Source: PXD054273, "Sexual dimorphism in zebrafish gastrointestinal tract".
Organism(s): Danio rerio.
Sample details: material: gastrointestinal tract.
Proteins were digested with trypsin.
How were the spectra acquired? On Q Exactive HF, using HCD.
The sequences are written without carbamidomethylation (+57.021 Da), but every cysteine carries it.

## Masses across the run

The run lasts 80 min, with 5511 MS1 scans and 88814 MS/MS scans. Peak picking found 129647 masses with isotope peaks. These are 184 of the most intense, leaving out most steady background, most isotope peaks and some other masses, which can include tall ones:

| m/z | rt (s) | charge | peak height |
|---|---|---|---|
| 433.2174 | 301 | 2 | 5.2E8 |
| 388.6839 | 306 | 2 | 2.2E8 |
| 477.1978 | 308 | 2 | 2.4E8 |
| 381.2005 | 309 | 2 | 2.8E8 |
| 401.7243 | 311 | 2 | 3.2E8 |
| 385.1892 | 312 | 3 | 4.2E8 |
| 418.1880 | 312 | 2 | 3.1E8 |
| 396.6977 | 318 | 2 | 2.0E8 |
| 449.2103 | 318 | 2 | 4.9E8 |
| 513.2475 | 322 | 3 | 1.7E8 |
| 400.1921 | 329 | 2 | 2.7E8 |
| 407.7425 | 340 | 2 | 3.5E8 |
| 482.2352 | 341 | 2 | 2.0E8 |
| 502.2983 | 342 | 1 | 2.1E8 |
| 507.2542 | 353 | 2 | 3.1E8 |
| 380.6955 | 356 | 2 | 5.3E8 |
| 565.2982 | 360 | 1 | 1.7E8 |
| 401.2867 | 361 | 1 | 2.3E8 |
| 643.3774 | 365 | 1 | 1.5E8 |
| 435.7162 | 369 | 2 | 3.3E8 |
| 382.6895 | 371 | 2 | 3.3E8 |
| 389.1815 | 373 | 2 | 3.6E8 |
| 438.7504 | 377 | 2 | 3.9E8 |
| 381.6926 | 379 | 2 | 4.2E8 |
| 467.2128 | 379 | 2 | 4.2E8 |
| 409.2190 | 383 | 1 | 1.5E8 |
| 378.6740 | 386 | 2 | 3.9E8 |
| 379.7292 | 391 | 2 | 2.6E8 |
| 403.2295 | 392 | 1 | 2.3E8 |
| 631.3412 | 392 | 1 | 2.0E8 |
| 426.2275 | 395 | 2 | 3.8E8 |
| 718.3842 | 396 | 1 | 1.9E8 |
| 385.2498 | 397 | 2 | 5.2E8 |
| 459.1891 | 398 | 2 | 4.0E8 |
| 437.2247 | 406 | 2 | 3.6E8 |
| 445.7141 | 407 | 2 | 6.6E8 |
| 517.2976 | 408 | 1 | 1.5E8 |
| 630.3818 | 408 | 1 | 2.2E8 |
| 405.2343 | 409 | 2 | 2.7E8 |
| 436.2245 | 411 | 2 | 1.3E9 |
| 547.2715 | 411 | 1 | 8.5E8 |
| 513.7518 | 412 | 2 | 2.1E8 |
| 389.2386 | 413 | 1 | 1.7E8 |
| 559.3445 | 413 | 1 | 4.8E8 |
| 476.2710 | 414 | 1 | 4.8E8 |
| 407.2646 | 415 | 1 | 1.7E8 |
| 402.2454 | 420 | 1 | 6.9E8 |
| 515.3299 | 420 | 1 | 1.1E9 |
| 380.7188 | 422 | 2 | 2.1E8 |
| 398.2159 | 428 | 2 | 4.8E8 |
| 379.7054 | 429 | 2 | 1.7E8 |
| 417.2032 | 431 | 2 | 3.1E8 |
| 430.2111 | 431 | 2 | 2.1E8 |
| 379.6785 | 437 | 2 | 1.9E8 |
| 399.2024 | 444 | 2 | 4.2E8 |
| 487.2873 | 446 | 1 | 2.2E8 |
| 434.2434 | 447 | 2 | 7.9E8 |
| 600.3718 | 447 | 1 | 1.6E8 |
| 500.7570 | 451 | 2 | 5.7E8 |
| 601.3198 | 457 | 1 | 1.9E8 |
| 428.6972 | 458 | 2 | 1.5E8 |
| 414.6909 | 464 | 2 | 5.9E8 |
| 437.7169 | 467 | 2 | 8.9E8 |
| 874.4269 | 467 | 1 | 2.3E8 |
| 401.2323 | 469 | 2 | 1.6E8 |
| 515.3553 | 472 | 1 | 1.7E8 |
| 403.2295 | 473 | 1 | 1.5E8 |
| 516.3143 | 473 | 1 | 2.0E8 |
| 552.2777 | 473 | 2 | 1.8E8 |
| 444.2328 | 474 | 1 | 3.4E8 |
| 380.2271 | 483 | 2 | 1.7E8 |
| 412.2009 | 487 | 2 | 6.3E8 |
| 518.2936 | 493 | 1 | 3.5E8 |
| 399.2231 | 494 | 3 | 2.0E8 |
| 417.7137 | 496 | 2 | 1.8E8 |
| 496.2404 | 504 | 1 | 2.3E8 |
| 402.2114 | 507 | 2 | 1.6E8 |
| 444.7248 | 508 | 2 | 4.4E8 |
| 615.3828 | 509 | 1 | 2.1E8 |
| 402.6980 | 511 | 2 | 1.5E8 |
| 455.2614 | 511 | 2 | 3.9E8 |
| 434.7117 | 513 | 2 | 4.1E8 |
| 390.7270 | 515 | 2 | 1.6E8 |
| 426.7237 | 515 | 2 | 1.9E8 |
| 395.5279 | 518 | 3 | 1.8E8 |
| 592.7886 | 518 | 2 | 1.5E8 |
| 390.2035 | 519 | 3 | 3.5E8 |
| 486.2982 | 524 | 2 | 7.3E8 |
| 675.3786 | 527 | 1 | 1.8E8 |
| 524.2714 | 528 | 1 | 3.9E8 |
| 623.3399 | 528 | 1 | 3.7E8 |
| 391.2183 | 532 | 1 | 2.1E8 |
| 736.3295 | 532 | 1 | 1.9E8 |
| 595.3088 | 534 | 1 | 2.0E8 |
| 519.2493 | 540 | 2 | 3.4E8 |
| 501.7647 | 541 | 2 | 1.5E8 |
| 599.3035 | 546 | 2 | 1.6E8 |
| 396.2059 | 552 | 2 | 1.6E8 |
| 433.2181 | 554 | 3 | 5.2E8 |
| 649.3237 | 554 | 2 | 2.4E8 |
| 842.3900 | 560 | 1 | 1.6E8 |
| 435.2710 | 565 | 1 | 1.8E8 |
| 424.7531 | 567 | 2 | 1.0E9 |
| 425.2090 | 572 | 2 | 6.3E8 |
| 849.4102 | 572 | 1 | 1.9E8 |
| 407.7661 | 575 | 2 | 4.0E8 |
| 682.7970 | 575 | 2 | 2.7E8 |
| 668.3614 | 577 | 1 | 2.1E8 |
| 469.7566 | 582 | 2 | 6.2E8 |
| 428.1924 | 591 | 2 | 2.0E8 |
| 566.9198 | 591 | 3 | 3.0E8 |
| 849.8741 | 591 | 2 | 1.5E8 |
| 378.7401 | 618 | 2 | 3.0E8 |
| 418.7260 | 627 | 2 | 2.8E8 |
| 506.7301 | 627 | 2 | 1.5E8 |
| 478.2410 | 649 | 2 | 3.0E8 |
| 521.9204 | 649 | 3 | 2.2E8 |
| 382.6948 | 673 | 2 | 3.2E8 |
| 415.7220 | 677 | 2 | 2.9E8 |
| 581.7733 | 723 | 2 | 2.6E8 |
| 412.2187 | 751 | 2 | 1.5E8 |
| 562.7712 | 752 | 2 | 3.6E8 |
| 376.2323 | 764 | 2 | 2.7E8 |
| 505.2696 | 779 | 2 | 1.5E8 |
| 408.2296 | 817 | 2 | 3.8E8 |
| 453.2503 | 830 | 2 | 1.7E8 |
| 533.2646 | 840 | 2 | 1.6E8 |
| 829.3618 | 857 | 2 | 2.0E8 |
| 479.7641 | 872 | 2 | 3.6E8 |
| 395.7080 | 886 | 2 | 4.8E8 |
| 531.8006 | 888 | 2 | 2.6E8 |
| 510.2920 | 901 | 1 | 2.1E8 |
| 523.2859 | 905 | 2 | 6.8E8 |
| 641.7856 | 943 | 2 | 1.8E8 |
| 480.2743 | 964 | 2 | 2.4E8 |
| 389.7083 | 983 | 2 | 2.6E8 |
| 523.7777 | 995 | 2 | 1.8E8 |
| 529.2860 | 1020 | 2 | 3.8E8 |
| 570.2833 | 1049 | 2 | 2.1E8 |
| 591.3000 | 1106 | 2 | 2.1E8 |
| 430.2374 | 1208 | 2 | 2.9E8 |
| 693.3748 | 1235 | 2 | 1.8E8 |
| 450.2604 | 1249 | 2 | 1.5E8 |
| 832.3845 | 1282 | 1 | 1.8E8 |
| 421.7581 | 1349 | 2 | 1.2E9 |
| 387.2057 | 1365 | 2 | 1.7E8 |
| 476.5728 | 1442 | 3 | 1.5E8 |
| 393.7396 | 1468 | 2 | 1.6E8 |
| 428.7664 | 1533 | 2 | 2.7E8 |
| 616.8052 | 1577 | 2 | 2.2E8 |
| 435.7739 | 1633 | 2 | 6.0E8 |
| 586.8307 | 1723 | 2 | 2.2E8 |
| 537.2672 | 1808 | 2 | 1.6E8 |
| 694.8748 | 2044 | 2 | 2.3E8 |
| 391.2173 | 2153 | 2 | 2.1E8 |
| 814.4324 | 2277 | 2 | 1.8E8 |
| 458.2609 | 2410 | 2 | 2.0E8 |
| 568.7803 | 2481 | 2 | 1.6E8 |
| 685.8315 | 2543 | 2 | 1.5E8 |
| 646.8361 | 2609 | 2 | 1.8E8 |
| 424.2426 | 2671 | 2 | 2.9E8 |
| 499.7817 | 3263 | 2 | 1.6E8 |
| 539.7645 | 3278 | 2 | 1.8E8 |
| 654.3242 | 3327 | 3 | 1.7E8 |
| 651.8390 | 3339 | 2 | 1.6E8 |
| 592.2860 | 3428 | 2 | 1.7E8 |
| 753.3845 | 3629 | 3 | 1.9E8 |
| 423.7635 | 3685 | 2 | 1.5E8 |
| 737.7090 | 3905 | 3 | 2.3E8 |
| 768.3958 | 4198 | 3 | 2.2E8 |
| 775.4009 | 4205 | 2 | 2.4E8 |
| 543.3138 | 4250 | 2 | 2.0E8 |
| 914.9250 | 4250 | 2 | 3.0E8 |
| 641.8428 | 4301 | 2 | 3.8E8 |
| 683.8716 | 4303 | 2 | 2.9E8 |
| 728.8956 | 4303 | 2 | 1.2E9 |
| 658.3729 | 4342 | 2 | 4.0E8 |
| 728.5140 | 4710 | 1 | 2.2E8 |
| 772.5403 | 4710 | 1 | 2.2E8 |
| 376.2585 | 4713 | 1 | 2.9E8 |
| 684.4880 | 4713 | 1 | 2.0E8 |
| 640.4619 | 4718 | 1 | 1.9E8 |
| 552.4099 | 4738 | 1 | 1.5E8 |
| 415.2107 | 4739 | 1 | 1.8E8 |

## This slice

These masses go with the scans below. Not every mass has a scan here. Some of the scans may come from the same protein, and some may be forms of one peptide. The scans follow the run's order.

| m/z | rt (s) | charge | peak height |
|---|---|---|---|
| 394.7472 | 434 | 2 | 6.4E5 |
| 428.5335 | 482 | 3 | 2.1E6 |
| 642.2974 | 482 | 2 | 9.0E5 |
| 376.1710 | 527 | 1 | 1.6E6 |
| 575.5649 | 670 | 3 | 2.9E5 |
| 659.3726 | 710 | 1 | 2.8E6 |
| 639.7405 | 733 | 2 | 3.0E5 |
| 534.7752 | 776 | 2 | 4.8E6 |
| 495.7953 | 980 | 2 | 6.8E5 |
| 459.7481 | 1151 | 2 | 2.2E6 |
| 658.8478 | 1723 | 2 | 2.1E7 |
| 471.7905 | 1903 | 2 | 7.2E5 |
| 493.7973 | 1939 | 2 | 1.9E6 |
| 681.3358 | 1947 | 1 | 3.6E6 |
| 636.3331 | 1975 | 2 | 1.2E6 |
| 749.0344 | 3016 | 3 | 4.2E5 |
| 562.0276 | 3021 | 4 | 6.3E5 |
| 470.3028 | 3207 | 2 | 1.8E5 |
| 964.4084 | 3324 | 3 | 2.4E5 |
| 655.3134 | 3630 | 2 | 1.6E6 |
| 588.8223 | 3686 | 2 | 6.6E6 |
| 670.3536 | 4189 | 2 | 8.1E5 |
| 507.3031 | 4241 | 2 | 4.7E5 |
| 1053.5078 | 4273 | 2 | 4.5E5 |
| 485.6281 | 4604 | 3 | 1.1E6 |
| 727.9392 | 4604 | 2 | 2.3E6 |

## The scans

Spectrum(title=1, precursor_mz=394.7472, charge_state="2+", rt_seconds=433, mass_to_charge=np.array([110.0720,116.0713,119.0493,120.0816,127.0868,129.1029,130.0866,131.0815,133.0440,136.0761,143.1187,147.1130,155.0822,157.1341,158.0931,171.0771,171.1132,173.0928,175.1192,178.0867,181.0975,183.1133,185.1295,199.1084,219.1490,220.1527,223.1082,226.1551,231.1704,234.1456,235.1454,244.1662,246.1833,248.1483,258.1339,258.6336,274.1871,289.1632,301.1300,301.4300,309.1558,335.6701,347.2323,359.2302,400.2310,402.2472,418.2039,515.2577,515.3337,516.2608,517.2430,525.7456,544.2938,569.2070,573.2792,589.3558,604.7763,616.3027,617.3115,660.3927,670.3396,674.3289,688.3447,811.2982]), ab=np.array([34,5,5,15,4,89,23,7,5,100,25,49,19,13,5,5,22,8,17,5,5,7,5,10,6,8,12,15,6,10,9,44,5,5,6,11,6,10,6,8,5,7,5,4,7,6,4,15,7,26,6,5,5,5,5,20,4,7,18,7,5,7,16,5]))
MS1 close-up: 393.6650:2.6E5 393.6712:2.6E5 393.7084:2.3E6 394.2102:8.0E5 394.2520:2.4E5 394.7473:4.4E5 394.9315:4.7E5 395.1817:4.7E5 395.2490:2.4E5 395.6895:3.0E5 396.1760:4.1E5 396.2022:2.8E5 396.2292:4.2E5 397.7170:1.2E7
Possible sequences: {"AKEILSK": "55%", "KAELISK": "25%"}
More than one peptide fits the precursor and some of the fragments.
Peak labels for the leading candidate:
mz,ion
147.1130,y1
234.1456,y2
347.2323,y3
589.3558,y5
359.2302,y6^2+
129.1029,y1-H2O
130.0866,y1-NH3
183.1133,b2-NH3

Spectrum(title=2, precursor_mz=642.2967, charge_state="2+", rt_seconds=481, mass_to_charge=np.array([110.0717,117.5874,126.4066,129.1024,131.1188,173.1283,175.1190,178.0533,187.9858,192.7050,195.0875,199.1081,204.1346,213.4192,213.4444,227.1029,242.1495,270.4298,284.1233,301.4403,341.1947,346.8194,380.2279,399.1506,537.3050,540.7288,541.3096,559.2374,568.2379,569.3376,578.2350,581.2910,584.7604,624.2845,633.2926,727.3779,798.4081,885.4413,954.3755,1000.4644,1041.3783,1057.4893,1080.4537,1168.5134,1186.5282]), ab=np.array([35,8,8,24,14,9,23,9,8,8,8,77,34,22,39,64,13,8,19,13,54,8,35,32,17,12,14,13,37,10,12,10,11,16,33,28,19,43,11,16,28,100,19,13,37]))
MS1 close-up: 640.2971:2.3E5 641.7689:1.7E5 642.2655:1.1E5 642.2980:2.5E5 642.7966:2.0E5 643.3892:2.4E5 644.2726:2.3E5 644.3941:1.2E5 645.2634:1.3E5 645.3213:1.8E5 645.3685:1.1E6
Possible sequences: {"PEGDSAGESIHGK": "99%"}
Protein: Protein RER1 (rer1, Q6PE45)
Peak labels:
mz,ion
204.1346,y2
341.1947,y3
541.3096,y5
727.3779,y7
798.4081,y8
885.4413,y9
1000.4644,y10
1057.4893,y11
1186.5282,y12
227.1029,b2
284.1233,b3
399.1506,b4
1080.4537,b11
540.7288,b11^2+
129.1024,y1-H2O
1168.5134,y12-H2O
584.7604,y12-H2O^2+
199.1081,a2
633.2926,parent-H2O^2+
195.0875,internal HG
110.0717,immonium H

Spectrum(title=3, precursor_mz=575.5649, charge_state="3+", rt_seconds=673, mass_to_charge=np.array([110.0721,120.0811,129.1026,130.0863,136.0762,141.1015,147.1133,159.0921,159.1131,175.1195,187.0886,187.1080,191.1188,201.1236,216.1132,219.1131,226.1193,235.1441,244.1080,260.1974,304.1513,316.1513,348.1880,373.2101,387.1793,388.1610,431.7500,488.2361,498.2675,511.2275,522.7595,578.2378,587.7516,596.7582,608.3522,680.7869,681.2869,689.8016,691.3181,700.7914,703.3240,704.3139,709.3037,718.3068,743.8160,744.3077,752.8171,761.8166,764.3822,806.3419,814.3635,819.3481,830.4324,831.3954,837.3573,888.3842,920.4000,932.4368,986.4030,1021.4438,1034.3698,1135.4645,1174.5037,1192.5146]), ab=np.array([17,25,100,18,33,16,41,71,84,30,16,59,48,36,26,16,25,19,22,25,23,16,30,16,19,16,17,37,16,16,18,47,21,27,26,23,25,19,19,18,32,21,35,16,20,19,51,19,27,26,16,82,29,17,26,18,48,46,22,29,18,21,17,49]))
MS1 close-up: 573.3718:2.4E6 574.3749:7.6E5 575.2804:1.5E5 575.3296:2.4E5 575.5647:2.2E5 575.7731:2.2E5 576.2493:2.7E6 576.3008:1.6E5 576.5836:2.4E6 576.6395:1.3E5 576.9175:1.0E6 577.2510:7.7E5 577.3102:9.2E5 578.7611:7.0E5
Possible sequences: {"RPDGEGCM[+15.9949]DLNECR": "90%"}
Protein: Fibrillin-2b isoform X2 (fbn2b, A0AC58IF03)
Peak labels:
mz,ion
175.1195,y1
578.2378,y4
691.3181,y5
806.3419,y6
1034.3698,b9

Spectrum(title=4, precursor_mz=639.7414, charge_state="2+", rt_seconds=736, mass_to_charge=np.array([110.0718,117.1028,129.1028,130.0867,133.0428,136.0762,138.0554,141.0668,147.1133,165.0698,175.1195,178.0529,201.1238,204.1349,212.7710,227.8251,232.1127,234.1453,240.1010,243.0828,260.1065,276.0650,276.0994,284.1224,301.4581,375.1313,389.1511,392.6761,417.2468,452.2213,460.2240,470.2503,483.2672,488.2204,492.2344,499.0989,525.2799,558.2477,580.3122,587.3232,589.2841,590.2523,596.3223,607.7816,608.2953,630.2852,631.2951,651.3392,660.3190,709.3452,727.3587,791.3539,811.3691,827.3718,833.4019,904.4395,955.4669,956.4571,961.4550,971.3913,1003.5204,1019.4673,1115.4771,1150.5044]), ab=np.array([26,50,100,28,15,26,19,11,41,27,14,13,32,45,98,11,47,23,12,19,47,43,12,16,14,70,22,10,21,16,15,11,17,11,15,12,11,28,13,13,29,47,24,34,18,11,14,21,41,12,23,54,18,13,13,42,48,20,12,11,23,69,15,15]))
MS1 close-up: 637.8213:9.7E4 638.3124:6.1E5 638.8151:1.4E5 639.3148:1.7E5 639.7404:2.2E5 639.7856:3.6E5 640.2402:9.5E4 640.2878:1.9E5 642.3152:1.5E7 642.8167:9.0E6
Possible sequences: {"M[+15.9949]CCCAYNVGK": "90%"}
Protein: Fibrillin-2b isoform X2 (fbn2b, A0AC58IF03)
Peak labels:
mz,ion
147.1133,y1
204.1349,y2
417.2468,y4
580.3122,y5
651.3392,y6
811.3691,y7
129.1028,y1-H2O
130.0867,y1-NH3
133.0428,immonium C(cam)
136.0762,immonium Y
Probably mixed in: VCDLMAHM[+15.9949]ASK [z=2] - y2 234.1453, b2 260.1065, b3 375.1313, y4 452.2213, b4 488.2204, y6 660.3190, y7 791.3539, y8 904.4395, y9 1019.4673

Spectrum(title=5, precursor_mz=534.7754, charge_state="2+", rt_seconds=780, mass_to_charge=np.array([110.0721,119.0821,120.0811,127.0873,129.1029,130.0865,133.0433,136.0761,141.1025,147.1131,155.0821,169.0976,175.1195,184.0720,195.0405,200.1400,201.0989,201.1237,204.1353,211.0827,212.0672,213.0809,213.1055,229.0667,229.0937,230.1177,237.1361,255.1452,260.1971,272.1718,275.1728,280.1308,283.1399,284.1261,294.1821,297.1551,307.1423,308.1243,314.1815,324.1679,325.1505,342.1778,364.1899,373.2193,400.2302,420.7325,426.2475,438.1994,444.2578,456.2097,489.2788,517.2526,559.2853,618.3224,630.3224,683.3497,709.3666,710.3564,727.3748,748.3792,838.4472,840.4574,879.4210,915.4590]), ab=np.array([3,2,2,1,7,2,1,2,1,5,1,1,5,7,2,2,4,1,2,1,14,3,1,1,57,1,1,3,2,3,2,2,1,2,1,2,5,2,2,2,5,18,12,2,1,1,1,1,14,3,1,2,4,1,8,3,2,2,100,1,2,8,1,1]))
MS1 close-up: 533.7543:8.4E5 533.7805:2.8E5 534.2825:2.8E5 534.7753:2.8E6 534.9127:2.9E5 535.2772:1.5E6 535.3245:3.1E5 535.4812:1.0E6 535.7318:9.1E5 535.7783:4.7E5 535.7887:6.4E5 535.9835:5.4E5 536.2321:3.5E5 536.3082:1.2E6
Possible sequences: {"NNLPADATPR": "99%"}
Protein: CKLF-like MARVEL transmembrane domain-containing 6 (cmtm6, Q1LYM1)
Peak labels:
mz,ion
175.1195,y1
272.1718,y2
373.2193,y3
444.2578,y4
559.2853,y5
630.3224,y6
727.3748,y7
364.1899,y7^2+
840.4574,y8
420.7325,y8^2+
229.0937,b2
342.1778,b3
255.1452,y2-NH3
426.2475,y4-H2O
709.3666,y7-H2O
211.0827,b2-H2O
212.0672,b2-NH3
324.1679,b3-H2O
325.1505,b3-NH3
201.0989,a2
314.1815,a3
141.1025,internal PA-CO
169.0976,internal PA
284.1261,internal PAD
456.2097,internal PADAT

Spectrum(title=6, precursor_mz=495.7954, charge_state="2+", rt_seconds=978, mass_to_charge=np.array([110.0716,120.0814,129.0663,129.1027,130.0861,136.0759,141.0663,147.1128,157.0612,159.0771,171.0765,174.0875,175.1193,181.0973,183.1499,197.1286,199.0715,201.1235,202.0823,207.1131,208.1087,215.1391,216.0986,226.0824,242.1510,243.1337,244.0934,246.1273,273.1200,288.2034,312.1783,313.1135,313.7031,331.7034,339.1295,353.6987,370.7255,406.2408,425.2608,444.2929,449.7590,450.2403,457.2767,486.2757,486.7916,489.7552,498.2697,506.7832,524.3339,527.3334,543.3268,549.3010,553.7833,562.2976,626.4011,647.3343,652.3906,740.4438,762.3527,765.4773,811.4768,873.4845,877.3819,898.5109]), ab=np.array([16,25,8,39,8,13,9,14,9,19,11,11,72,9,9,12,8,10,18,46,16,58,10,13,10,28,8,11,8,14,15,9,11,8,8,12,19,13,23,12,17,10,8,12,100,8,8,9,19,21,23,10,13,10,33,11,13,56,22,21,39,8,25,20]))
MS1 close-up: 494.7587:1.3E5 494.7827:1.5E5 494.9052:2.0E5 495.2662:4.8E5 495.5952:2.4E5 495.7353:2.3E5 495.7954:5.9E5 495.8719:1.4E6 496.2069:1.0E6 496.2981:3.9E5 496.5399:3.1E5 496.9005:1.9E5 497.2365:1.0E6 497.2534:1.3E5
Possible sequences: {"QPLQVLHR": "99%"}
Protein: Dolichyl pyrophosphate Man9GlcNAc2 alpha-1,3-glucosyltransferase isoform X1 (alg6, A0AC58JR12)
Peak labels:
mz,ion
175.1193,y1
312.1783,y2
425.2608,y3
524.3339,y4
652.3906,y5
765.4773,y6
208.1087,b2-H2O
450.2403,b4-NH3
549.3010,b5-NH3
486.7916,parent-H2O^2+
110.0716,immonium H

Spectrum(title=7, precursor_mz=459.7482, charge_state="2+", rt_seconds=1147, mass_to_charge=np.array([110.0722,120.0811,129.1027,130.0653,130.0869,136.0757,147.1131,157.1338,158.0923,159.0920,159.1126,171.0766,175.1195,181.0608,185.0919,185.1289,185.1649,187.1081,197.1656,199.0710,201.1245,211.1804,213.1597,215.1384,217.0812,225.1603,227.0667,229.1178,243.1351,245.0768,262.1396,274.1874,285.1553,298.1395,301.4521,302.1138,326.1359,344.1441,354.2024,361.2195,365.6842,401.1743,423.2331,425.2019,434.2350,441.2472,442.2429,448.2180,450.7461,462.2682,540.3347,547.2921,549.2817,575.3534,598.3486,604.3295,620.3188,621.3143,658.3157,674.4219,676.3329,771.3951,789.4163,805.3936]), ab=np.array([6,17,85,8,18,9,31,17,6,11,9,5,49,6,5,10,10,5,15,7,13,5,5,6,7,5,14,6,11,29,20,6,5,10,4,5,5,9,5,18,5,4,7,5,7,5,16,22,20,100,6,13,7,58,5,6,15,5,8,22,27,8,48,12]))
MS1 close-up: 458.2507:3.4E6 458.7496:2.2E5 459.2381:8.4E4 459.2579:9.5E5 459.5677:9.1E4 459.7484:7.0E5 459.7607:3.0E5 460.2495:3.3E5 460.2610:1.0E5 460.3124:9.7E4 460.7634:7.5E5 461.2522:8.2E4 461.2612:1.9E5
Possible sequences: {"EDVITSVR": "99%"}
Protein: Mitochondrial import receptor subunit TOM5 homolog (tomm5, F6NZ76)
Peak labels:
mz,ion
175.1195,y1
274.1874,y2
361.2195,y3
462.2682,y4
575.3534,y5
674.4219,y6
245.0768,b2
344.1441,b3
158.0923,y1-NH3
227.0667,b2-H2O
326.1359,b3-H2O
217.0812,a2
450.7461,parent-H2O^2+

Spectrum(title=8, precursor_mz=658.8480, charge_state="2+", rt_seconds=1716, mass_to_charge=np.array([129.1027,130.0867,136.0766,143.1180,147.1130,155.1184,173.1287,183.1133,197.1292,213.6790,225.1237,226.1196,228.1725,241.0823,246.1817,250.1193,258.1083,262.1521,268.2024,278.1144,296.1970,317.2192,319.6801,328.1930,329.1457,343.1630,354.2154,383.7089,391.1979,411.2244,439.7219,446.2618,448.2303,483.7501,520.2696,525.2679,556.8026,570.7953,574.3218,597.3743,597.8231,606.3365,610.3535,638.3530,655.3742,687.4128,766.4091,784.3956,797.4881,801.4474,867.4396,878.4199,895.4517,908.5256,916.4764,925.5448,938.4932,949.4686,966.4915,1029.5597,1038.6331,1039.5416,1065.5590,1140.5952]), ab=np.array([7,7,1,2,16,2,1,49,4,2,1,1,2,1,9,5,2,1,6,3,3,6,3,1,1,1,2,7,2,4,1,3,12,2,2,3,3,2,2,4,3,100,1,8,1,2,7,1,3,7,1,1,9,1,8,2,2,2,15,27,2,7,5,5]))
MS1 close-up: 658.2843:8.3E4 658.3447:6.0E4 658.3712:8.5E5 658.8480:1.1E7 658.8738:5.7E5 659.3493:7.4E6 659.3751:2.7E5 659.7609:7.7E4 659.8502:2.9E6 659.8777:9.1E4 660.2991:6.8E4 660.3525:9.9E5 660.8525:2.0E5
Possible sequences: no confident match

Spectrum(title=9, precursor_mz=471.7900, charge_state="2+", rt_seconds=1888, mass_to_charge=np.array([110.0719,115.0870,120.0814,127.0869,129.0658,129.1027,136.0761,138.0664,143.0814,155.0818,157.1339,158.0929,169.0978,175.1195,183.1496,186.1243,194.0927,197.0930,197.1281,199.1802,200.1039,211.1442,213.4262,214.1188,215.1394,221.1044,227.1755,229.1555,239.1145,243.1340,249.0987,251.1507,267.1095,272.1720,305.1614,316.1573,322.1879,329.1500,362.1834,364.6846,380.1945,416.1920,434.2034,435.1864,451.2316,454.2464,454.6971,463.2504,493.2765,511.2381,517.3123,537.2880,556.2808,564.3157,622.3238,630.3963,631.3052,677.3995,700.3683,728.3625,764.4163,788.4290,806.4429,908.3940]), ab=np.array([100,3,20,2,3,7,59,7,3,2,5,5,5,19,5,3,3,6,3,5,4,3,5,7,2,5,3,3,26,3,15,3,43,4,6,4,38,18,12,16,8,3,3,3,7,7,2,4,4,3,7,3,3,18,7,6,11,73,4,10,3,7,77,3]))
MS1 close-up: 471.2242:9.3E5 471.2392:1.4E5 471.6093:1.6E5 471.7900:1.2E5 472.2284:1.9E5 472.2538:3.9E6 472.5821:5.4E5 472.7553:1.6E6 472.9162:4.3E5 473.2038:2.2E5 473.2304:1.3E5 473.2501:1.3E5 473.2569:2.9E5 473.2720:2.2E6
Possible sequences: {"GAALITAVAR": "90%"}
Protein: Hexokinase-2 (hkdc1, B8A5H6)
Peak labels:
mz,ion
175.1195,y1
517.3123,y5
630.3963,y6
129.0658,b2
200.1039,b3
158.0929,y1-NH3

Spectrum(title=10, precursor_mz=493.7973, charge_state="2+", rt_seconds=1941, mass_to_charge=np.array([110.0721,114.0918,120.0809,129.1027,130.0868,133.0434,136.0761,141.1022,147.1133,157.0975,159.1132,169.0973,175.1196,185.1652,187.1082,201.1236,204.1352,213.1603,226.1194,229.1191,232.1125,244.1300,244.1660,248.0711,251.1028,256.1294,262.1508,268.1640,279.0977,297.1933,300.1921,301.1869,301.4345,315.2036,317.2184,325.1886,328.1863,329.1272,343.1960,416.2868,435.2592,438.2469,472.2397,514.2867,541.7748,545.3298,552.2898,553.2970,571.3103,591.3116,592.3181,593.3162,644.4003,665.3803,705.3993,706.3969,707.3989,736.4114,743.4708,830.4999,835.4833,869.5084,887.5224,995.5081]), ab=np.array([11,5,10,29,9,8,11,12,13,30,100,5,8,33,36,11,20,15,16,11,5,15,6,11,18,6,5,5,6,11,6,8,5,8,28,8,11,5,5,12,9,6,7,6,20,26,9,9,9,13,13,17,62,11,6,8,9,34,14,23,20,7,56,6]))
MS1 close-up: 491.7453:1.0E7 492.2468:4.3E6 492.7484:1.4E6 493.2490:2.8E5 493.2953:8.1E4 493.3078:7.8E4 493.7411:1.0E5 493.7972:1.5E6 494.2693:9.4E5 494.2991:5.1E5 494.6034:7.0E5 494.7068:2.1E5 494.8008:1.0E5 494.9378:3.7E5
Possible sequences: {"VGSVVEVIGK": "99%"}
Protein: Dynactin subunit 1a isoform X1 (dctn1a, A0AC58FY45)
Peak labels:
mz,ion
147.1133,y1
204.1352,y2
317.2184,y3
416.2868,y4
545.3298,y5
644.4003,y6
743.4708,y7
830.4999,y8
887.5224,y9
157.0975,b2
244.1300,b3
343.1960,b4
571.3103,b6
130.0868,y1-NH3
187.1082,y2-NH3
300.1921,y3-NH3
869.5084,y9-H2O
435.2592,y9-H2O^2+
226.1194,b3-H2O
325.1886,b4-H2O
553.2970,b6-H2O
129.1027,a2
315.2036,a4
185.1652,internal VI-CO
201.1236,internal VE-CO
213.1603,internal VI
229.1191,internal VE
328.1863,internal VVE

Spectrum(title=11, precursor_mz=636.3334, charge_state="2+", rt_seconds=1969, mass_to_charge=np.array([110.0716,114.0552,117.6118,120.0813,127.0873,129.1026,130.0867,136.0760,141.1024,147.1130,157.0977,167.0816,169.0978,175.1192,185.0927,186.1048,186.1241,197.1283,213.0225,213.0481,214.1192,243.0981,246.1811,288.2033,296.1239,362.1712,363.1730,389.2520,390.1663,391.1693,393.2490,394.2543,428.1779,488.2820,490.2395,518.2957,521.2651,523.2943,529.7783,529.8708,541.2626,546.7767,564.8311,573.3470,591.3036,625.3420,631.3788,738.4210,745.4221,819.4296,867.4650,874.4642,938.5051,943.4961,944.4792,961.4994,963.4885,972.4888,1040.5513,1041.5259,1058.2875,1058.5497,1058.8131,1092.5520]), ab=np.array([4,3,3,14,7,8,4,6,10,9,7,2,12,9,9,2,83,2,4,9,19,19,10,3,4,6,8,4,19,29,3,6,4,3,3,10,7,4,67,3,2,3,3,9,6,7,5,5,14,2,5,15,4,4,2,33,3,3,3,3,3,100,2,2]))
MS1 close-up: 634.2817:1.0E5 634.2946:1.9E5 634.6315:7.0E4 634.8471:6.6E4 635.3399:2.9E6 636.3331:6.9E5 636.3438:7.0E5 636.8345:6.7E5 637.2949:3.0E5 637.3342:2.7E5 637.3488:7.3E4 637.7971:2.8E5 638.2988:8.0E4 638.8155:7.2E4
Possible sequences: {"NVPSENLETIR": "99%"}
Protein: CKLF-like MARVEL transmembrane domain-containing 6 (cmtm6, Q1LYM1)
Peak labels:
mz,ion
175.1192,y1
288.2033,y2
389.2520,y3
518.2957,y4
631.3788,y5
745.4221,y6
874.4642,y7
961.4994,y8
1058.5497,y9
529.7783,y9^2+
214.1192,b2
944.4792,y8-NH3
1041.5259,y9-NH3
521.2651,y9-NH3^2+
186.1241,a2
157.0977,internal PS-CO
167.0816,internal PS-H2O
185.0927,internal PS
197.1283,internal VP
428.1779,internal PSEN
541.2626,internal PSENL

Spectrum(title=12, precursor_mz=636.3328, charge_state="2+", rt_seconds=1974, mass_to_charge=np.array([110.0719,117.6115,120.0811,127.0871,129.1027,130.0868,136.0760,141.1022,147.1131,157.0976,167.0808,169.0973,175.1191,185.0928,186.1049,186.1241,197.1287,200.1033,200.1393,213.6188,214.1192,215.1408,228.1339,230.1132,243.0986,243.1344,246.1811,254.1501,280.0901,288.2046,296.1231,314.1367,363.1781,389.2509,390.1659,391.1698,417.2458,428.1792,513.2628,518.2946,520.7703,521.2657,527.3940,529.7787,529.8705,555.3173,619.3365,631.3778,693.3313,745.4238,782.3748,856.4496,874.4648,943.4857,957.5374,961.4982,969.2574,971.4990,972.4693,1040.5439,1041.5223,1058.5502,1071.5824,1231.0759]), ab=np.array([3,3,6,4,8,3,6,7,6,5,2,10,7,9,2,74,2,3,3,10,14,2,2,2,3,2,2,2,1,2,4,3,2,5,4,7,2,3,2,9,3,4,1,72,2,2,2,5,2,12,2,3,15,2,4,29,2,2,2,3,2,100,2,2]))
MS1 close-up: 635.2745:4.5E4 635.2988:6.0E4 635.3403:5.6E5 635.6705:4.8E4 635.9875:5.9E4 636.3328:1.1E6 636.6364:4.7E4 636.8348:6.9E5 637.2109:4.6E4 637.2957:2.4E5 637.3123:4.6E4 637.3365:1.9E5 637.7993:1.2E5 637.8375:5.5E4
Same precursor as scan 11 and at about the same time. Recurring here: that scan's y3, y4, y5, y6, y7, y8, y9 and y9^2+.
Possible sequences: {"NVPSENLETIR": "99%"}
Protein: CKLF-like MARVEL transmembrane domain-containing 6 (cmtm6, Q1LYM1)
Peak labels:
mz,ion
175.1191,y1
288.2046,y2
389.2509,y3
518.2946,y4
631.3778,y5
745.4238,y6
874.4648,y7
961.4982,y8
1058.5502,y9
529.7787,y9^2+
214.1192,b2
856.4496,y7-H2O
943.4857,y8-H2O
1040.5439,y9-H2O
1041.5223,y9-NH3
520.7703,y9-H2O^2+
521.2657,y9-NH3^2+
186.1241,a2
157.0976,internal PS-CO
167.0808,internal PS-H2O
185.0928,internal PS
197.1287,internal VP
200.1393,internal NL-CO
215.1408,internal TI
228.1339,internal NL
243.1344,internal LE
296.1231,internal PSE-H2O
314.1367,internal PSE
428.1792,internal PSEN

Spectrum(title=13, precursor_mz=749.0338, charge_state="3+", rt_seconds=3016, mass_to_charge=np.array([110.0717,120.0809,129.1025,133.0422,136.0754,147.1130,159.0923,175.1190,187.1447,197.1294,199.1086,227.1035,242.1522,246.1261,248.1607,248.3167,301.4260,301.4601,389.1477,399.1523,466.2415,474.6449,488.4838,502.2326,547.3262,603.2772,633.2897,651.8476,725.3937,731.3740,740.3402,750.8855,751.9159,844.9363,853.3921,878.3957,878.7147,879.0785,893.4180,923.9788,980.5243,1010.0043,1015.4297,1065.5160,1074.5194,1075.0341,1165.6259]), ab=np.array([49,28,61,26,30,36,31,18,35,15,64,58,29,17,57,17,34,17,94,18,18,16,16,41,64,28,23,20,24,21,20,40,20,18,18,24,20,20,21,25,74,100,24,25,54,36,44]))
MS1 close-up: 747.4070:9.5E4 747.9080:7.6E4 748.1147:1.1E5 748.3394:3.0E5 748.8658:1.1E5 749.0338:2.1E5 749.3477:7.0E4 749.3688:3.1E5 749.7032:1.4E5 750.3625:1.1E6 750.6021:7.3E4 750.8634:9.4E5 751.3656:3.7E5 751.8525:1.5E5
Against scan 2, the neutral mass is about 961.50 Da heavier. The peaks in common include scan 2's b2 and b4. Shifted by that mass: that scan's y2 to 1165.6259 (y11 here).
Possible sequences: {"PEGDSAGESIHGKPSAIGNFFK": "90%"}
Protein: Protein RER1 (rer1, Q6PE45)
Peak labels:
mz,ion
147.1130,y1
725.3937,y6
980.5243,y9
1165.6259,y11
651.8476,y12^2+
751.9159,y14^2+
844.9363,y16^2+
923.9788,y18^2+
1010.0043,y20^2+
1074.5194,y21^2+
227.1035,b2
399.1523,b4
633.2897,b13^2+
129.1025,y1-H2O
1065.5160,y21-H2O^2+
199.1086,a2
242.1522,internal AIG
110.0717,immonium H
120.0809,immonium F

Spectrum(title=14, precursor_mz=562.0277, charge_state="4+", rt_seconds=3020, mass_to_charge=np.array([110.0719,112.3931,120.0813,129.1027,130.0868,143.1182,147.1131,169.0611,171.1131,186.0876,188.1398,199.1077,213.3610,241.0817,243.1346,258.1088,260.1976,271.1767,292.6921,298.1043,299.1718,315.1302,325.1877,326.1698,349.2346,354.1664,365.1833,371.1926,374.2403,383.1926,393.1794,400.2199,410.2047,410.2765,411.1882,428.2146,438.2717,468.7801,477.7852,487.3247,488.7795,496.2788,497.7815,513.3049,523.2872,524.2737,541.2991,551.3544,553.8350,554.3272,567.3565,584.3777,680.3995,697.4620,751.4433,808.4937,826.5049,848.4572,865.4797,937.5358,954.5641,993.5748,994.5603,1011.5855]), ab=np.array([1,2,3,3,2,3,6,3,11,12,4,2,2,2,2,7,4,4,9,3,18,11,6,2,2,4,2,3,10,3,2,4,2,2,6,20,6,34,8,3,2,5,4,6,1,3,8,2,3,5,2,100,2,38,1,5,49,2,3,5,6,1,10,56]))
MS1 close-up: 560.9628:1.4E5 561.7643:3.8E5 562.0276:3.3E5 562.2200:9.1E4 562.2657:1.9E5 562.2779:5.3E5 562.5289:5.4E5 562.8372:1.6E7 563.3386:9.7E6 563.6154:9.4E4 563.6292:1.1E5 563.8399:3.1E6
Possible sequences: {"ANEILSDIFYKEDLNWM[+15.9949]K": "85%"}
Peak labels:
mz,ion
147.1131,y1
186.0876,b2
315.1302,b3
428.2146,b4
541.2991,b5
129.1027,y1-H2O
130.0868,y1-NH3
169.0611,b2-NH3
298.1043,b3-NH3
410.2047,b4-H2O
411.1882,b4-NH3
523.2872,b5-H2O
524.2737,b5-NH3
400.2199,a4
513.3049,a5
120.0813,immonium F
Probably mixed in: IGQELPINIK [z=2] - b2 171.1131, y2 260.1976, b3 299.1718, y3 374.2403, y4 487.3247, y5 584.3777, y6 697.4620, y7 826.5049, b8 865.4797, y8 954.5641, y9 1011.5855

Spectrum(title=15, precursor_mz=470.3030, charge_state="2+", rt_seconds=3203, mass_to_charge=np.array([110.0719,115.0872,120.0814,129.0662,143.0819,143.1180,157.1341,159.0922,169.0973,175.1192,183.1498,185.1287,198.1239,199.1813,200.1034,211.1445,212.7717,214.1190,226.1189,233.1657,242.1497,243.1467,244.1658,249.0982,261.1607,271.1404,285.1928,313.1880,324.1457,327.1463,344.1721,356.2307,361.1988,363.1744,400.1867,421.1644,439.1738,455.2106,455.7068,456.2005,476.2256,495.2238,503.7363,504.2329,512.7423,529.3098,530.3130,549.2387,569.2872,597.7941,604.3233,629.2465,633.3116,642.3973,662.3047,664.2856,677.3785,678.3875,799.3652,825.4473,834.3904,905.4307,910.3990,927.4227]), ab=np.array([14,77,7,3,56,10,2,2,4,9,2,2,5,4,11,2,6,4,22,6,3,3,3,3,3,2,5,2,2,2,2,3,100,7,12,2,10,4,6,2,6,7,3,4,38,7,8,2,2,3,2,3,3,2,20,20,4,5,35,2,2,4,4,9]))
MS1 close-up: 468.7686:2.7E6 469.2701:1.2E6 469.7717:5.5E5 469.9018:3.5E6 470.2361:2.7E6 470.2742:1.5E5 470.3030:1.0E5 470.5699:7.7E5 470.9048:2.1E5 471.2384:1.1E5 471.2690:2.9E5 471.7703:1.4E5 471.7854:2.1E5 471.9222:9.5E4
Possible sequences: {"LALLLSPGR": "90%"}
Protein: Vezatin isoform X1 (vezt, A0AC58J4S9)
Peak labels:
mz,ion
175.1192,y1
529.3098,y5
642.3973,y6
185.1287,b2
200.1034,y4-NH3^2+
313.1880,y6-NH3^2+
157.1341,a2

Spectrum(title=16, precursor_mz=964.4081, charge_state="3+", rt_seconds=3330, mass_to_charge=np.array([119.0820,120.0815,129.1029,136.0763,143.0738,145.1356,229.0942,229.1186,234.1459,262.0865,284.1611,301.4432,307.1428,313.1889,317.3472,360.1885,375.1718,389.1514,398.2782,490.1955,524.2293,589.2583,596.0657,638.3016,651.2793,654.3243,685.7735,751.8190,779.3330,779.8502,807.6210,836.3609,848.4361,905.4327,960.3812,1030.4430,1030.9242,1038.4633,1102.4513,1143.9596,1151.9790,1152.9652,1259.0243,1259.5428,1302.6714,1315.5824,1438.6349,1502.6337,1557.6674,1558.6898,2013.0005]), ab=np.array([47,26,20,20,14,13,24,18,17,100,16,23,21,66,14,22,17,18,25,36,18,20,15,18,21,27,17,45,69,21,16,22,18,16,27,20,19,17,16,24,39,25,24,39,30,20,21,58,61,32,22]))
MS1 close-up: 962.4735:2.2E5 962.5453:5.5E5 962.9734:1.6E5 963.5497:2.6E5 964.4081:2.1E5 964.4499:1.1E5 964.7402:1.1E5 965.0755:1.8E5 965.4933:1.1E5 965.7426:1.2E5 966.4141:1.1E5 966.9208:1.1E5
Possible sequences: {"TCIDVNECDLNPNICLHGDCENTK": "90%"}
Protein: Fibrillin-2b isoform X2 (fbn2b, A0AC58IF03)
Peak labels:
mz,ion
651.2793,y5
960.3812,y8
1557.6674,y13
779.3330,y13^2+
836.3609,y14^2+
1030.4430,y17^2+
1151.9790,y19^2+
1259.0243,y21^2+
1315.5824,y22^2+
262.0865,b2
375.1718,b3
490.1955,b4
589.2583,b5
129.1029,y1-H2O
389.1514,internal CID

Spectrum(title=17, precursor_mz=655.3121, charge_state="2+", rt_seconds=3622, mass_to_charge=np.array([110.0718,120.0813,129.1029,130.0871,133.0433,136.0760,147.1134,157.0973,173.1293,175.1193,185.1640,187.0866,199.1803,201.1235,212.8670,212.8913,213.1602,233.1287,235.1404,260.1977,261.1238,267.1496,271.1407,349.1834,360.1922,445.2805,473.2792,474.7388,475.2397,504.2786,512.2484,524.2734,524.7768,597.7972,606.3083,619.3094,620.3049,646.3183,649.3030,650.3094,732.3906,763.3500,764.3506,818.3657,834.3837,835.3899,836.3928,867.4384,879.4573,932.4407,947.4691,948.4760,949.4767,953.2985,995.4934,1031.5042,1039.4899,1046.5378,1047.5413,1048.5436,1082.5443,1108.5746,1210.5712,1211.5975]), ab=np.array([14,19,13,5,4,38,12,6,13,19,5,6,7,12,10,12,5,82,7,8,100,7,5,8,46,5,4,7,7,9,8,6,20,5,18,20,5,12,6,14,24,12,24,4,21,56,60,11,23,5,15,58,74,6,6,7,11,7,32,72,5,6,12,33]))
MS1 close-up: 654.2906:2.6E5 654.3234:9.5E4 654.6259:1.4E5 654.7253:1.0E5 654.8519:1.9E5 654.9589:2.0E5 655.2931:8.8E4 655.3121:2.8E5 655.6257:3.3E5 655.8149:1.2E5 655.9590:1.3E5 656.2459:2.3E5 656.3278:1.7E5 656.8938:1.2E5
Possible sequences: {"VGNCFLDTLDR": "90%"}
Protein: Fibrillin-2b isoform X2 (fbn2b, A0AC58IF03)
Peak labels:
mz,ion
175.1193,y1
504.2786,y4
619.3094,y5
732.3906,y6
879.4573,y7
1039.4899,y8
157.0973,b2
271.1407,b3
129.1029,a2
120.0813,immonium F
133.0433,immonium C(cam)

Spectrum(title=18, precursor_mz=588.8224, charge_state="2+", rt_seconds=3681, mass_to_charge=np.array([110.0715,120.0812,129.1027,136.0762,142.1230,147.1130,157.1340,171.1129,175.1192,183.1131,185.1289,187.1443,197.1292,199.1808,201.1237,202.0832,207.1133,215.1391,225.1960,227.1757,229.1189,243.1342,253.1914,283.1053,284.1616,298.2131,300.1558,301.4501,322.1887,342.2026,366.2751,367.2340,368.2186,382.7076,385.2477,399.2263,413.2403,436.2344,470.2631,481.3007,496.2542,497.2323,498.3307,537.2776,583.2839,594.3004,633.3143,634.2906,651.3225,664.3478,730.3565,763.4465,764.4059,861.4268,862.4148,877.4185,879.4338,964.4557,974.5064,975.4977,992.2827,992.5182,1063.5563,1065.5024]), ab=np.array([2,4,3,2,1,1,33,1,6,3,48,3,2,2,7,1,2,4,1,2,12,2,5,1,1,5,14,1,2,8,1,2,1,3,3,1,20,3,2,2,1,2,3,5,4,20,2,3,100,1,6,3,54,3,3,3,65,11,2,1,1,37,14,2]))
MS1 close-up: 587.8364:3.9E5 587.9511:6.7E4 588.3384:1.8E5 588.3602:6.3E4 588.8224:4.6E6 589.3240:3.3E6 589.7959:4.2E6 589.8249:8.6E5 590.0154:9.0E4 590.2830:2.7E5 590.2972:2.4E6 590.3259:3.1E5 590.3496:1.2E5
Possible sequences: {"LALDLGGTNFR": "99%"}
Protein: Hexokinase-2 (hkdc1, B8A5H6)
Peak labels:
mz,ion
175.1192,y1
322.1887,y2
436.2344,y3
537.2776,y4
594.3004,y5
651.3225,y6
764.4059,y7
382.7076,y7^2+
879.4338,y8
992.5182,y9
1063.5563,y10
185.1289,b2
298.2131,b3
413.2403,b4
633.3143,y6-H2O
634.2906,y6-NH3
861.4268,y8-H2O
862.4148,y8-NH3
974.5064,y9-H2O
975.4977,y9-NH3
157.1340,a2
385.2477,a4
171.1129,internal LG
201.1237,internal LD-CO
229.1189,internal LD
300.1558,internal ALD
342.2026,internal LDL
399.2263,internal LDLG
120.0812,immonium F

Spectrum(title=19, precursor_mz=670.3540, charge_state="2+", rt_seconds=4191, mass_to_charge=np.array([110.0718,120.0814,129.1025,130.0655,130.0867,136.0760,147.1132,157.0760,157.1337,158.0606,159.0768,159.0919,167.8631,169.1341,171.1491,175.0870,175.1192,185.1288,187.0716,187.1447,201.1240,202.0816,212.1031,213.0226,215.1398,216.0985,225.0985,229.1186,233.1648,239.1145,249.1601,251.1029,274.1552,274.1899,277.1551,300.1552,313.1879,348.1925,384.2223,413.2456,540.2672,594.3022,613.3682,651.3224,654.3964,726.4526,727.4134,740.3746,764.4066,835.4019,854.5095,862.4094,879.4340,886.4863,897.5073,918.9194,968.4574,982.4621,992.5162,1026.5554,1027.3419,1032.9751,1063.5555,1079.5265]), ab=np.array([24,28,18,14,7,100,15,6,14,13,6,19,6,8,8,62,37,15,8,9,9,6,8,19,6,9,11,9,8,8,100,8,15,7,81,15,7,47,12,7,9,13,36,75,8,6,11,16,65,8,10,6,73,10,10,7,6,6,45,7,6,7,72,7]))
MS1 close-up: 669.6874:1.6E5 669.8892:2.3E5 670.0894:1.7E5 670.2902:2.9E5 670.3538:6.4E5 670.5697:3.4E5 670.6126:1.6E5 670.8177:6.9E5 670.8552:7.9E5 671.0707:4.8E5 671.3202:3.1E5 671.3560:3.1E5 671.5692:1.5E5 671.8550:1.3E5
Against scan 18, the neutral mass is about 163.06 Da heavier. The peaks in common include scan 18's y1, y5, y6, y7, y8, y9 and y10. Shifted by that mass: scan 18's b2 to 348.1925 (b3 here).
Possible sequences: {"YLALDLGGTNFR": "99%"}
Protein: Hexokinase-2 (hkdc1, B8A5H6)
Peak labels:
mz,ion
175.1192,y1
594.3022,y5
651.3224,y6
764.4066,y7
879.4340,y8
992.5162,y9
1063.5555,y10
277.1551,b2
348.1925,b3
862.4094,y8-NH3
249.1601,a2
157.1337,internal LA-CO
159.0768,internal GT
185.1288,internal LA
201.1240,internal LD-CO
216.0985,internal TN
229.1186,internal LD
300.1552,internal ALD
120.0814,immonium F
136.0760,immonium Y

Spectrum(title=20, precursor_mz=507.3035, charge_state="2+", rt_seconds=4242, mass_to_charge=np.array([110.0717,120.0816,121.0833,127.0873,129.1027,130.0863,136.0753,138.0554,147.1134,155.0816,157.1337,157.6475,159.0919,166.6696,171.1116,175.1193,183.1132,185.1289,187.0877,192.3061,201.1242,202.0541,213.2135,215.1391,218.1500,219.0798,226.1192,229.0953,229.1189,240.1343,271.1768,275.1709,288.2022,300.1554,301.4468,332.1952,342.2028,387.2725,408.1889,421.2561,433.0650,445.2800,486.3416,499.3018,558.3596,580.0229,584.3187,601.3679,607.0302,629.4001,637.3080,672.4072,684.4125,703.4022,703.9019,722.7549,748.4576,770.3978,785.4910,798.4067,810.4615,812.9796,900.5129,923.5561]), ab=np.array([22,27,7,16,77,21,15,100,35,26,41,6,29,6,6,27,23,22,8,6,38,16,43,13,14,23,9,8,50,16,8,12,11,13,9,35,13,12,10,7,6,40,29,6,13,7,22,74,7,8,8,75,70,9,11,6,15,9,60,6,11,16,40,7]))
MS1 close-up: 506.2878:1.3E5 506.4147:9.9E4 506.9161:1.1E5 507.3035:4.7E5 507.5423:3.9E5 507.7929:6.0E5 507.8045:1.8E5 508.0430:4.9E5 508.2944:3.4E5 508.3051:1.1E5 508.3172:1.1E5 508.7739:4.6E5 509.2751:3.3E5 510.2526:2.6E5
Possible sequences: {"LDLADVVLR": "99%"}
Protein: Probable N-acetyltransferase 14 (nat14, Q0P4A4)
Peak labels:
mz,ion
175.1193,y1
288.2022,y2
387.2725,y3
486.3416,y4
601.3679,y5
672.4072,y6
785.4910,y7
900.5129,y8
229.1189,b2
342.2028,b3
271.1768,y2-NH3
201.1242,a2
300.1554,internal DLA

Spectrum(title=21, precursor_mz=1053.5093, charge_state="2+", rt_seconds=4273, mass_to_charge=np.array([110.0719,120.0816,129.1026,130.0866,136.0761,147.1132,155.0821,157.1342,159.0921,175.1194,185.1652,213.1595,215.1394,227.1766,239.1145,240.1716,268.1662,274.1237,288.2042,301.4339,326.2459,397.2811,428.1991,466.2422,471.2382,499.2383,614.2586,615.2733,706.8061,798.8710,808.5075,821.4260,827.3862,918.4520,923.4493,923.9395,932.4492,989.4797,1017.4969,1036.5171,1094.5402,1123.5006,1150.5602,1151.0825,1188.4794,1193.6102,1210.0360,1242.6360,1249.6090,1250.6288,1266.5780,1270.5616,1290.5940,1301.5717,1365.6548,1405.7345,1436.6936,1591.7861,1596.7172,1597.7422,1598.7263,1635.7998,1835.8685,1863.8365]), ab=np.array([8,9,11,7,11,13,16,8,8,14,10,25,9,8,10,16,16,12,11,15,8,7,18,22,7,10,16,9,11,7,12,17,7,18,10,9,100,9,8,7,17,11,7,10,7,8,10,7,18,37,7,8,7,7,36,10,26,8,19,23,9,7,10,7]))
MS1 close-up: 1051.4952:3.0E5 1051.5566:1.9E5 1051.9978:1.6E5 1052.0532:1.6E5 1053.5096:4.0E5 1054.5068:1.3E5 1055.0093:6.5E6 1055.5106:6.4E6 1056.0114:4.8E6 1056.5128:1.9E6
Possible sequences: {"EIPGICAN[+0.9840]GVCINQIGSFR": "99%"}
Protein: Fibrillin-2b isoform X2 (fbn2b, A0AC58IF03)
Peak labels:
mz,ion
175.1194,y1
466.2422,y4
821.4260,y7
1094.5402,y9
1193.6102,y10
1250.6288,y11
1365.6548,y12
1436.6936,y13
1596.7172,y14
798.8710,y14^2+
932.4492,y17^2+
923.4493,y17-H2O^2+
923.9395,y17-NH3^2+
215.1394,a2
268.1662,internal IPG
428.1991,internal PGIC
614.2586,internal PGICAN[+0.9840]
120.0816,immonium F

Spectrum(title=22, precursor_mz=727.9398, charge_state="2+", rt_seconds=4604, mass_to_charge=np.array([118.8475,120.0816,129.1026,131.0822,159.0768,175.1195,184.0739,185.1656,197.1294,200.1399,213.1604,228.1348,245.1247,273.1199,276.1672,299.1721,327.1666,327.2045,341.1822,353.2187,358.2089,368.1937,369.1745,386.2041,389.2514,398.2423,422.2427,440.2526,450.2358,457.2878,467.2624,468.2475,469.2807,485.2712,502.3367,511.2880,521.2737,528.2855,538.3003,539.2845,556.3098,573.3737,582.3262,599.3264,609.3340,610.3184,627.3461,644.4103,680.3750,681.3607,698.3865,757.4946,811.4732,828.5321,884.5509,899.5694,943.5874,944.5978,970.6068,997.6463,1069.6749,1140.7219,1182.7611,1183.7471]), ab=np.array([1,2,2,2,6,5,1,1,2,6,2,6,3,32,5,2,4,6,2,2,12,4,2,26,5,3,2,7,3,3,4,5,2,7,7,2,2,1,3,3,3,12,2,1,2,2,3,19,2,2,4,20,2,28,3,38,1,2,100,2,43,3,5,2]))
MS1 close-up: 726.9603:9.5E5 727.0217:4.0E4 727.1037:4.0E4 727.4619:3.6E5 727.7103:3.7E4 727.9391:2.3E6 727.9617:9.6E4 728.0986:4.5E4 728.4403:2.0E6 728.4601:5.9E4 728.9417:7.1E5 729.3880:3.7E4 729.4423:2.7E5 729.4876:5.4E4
Possible sequences: {"SANLVAAALAAILTR": "99%"}
Protein: Hexokinase-2 (hkdc1, B8A5H6)
Peak labels:
mz,ion
175.1195,y1
276.1672,y2
389.2514,y3
502.3367,y4
573.3737,y5
644.4103,y6
757.4946,y7
828.5321,y8
899.5694,y9
970.6068,y10
1069.6749,y11
1182.7611,y12
159.0768,b2
273.1199,b3
386.2041,b4
485.2712,b5
556.3098,b6
627.3461,b7
698.3865,b8
811.4732,b9
368.1937,b4-H2O
369.1745,b4-NH3
467.2624,b5-H2O
468.2475,b5-NH3
538.3003,b6-H2O
539.2845,b6-NH3
609.3340,b7-H2O
610.3184,b7-NH3
680.3750,b8-H2O
681.3607,b8-NH3
131.0822,a2
245.1247,a3
358.2089,a4
185.1656,internal LV-CO
200.1399,internal NL-CO
213.1604,internal LV
228.1348,internal NL
299.1721,internal ANL
327.2045,internal NLV
398.2423,internal ANLV

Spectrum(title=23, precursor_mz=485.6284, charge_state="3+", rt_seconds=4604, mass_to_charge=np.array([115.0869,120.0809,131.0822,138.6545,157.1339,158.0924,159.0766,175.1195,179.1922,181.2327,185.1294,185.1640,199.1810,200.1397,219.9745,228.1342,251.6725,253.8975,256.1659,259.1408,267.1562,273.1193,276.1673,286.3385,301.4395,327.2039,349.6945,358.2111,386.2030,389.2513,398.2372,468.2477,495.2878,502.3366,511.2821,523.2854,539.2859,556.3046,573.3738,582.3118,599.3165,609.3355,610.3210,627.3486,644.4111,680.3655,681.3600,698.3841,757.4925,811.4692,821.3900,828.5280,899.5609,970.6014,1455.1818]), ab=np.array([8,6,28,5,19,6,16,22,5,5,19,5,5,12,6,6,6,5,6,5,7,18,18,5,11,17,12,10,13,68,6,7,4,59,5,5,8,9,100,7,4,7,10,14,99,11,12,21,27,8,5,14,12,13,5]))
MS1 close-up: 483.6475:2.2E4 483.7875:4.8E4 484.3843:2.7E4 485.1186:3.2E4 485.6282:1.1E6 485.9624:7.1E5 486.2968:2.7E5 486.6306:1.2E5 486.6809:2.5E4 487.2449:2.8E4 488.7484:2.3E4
The same neutral mass as scan 22, at another charge and at about the same time. Recurring here: scan 22's y3, y4, y5, y6, y7, y8, y9 and y10.
Possible sequences: {"SANLVAAALAAILTR": "99%"}
Protein: Hexokinase-2 (hkdc1, B8A5H6)
Peak labels:
mz,ion
175.1195,y1
276.1673,y2
389.2513,y3
502.3366,y4
251.6725,y4^2+
573.3738,y5
644.4111,y6
757.4925,y7
828.5280,y8
899.5609,y9
970.6014,y10
159.0766,b2
273.1193,b3
386.2030,b4
556.3046,b6
627.3486,b7
698.3841,b8
811.4692,b9
158.0924,y1-NH3
259.1408,y2-NH3
468.2477,b5-NH3
539.2859,b6-NH3
609.3355,b7-H2O
610.3210,b7-NH3
680.3655,b8-H2O
681.3600,b8-NH3
131.0822,a2
358.2111,a4
157.1339,internal AL-CO
185.1294,internal AL
200.1397,internal NL-CO
228.1342,internal NL
256.1659,internal AAL
327.2039,internal NLV
398.2372,internal ANLV

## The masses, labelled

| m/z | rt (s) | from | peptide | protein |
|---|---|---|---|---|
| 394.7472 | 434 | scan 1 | AKEILSK (uncertain) | - |
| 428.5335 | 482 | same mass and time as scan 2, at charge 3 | PEGDSAGESIHGK | rer1 |
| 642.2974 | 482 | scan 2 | PEGDSAGESIHGK | rer1 |
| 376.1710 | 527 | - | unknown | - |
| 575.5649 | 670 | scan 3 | RPDGEGCM[+15.9949]DLNECR | fbn2b |
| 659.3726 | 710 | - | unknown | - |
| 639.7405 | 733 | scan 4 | M[+15.9949]CCCAYNVGK | fbn2b |
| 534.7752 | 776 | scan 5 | NNLPADATPR | cmtm6 |
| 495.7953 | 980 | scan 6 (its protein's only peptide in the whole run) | QPLQVLHR | alg6 (rests on one peptide) |
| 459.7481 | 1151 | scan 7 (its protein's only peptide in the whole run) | EDVITSVR | tomm5 (rests on one peptide) |
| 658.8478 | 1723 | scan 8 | unknown | - |
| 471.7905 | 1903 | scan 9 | GAALITAVAR | hkdc1 |
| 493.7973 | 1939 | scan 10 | VGSVVEVIGK | dctn1a |
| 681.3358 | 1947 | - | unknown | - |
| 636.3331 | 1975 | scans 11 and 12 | NVPSENLETIR | cmtm6 |
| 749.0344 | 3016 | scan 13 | PEGDSAGESIHGKPSAIGNFFK | rer1 |
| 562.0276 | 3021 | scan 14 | ANEILSDIFYKEDLNWM[+15.9949]K | - |
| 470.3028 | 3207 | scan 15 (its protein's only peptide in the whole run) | LALLLSPGR | vezt (rests on one peptide) |
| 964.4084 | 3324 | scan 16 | TCIDVNECDLNPNICLHGDCENTK | fbn2b |
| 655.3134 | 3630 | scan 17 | VGNCFLDTLDR | fbn2b |
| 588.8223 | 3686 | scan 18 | LALDLGGTNFR | hkdc1 |
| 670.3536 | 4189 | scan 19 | YLALDLGGTNFR | hkdc1 |
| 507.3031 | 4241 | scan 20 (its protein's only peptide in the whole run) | LDLADVVLR | nat14 (rests on one peptide) |
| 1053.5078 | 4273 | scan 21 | EIPGICAN[+0.9840]GVCINQIGSFR | fbn2b |
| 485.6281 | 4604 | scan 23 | SANLVAAALAAILTR | hkdc1 |
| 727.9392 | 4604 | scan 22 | SANLVAAALAAILTR | hkdc1 |

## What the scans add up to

- Scans 2 and 13: 2 peptides of Protein RER1 (rer1, Q6PE45). These scans cover residues 2-23 of its 196 residues.
- Scans 3, 4, 16, 17 and 21: 5 peptides of Fibrillin-2b isoform X2 (fbn2b, A0AC58IF03). These scans cover residues 1282-1305, 1536-1546, 1720-1729, 1774-1792 and 2290-2303 of its 2868 residues.
- Scans 5, 11 and 12: 2 peptides of CKLF-like MARVEL transmembrane domain-containing 6 (cmtm6, Q1LYM1). These scans cover residues 26-36 and 165-174 of its 189 residues.
- Scans 9, 18, 19, 22 and 23: 4 peptides of Hexokinase-2 (hkdc1, B8A5H6). These scans cover residues 382-396, 528-539 and 900-909 of its 919 residues.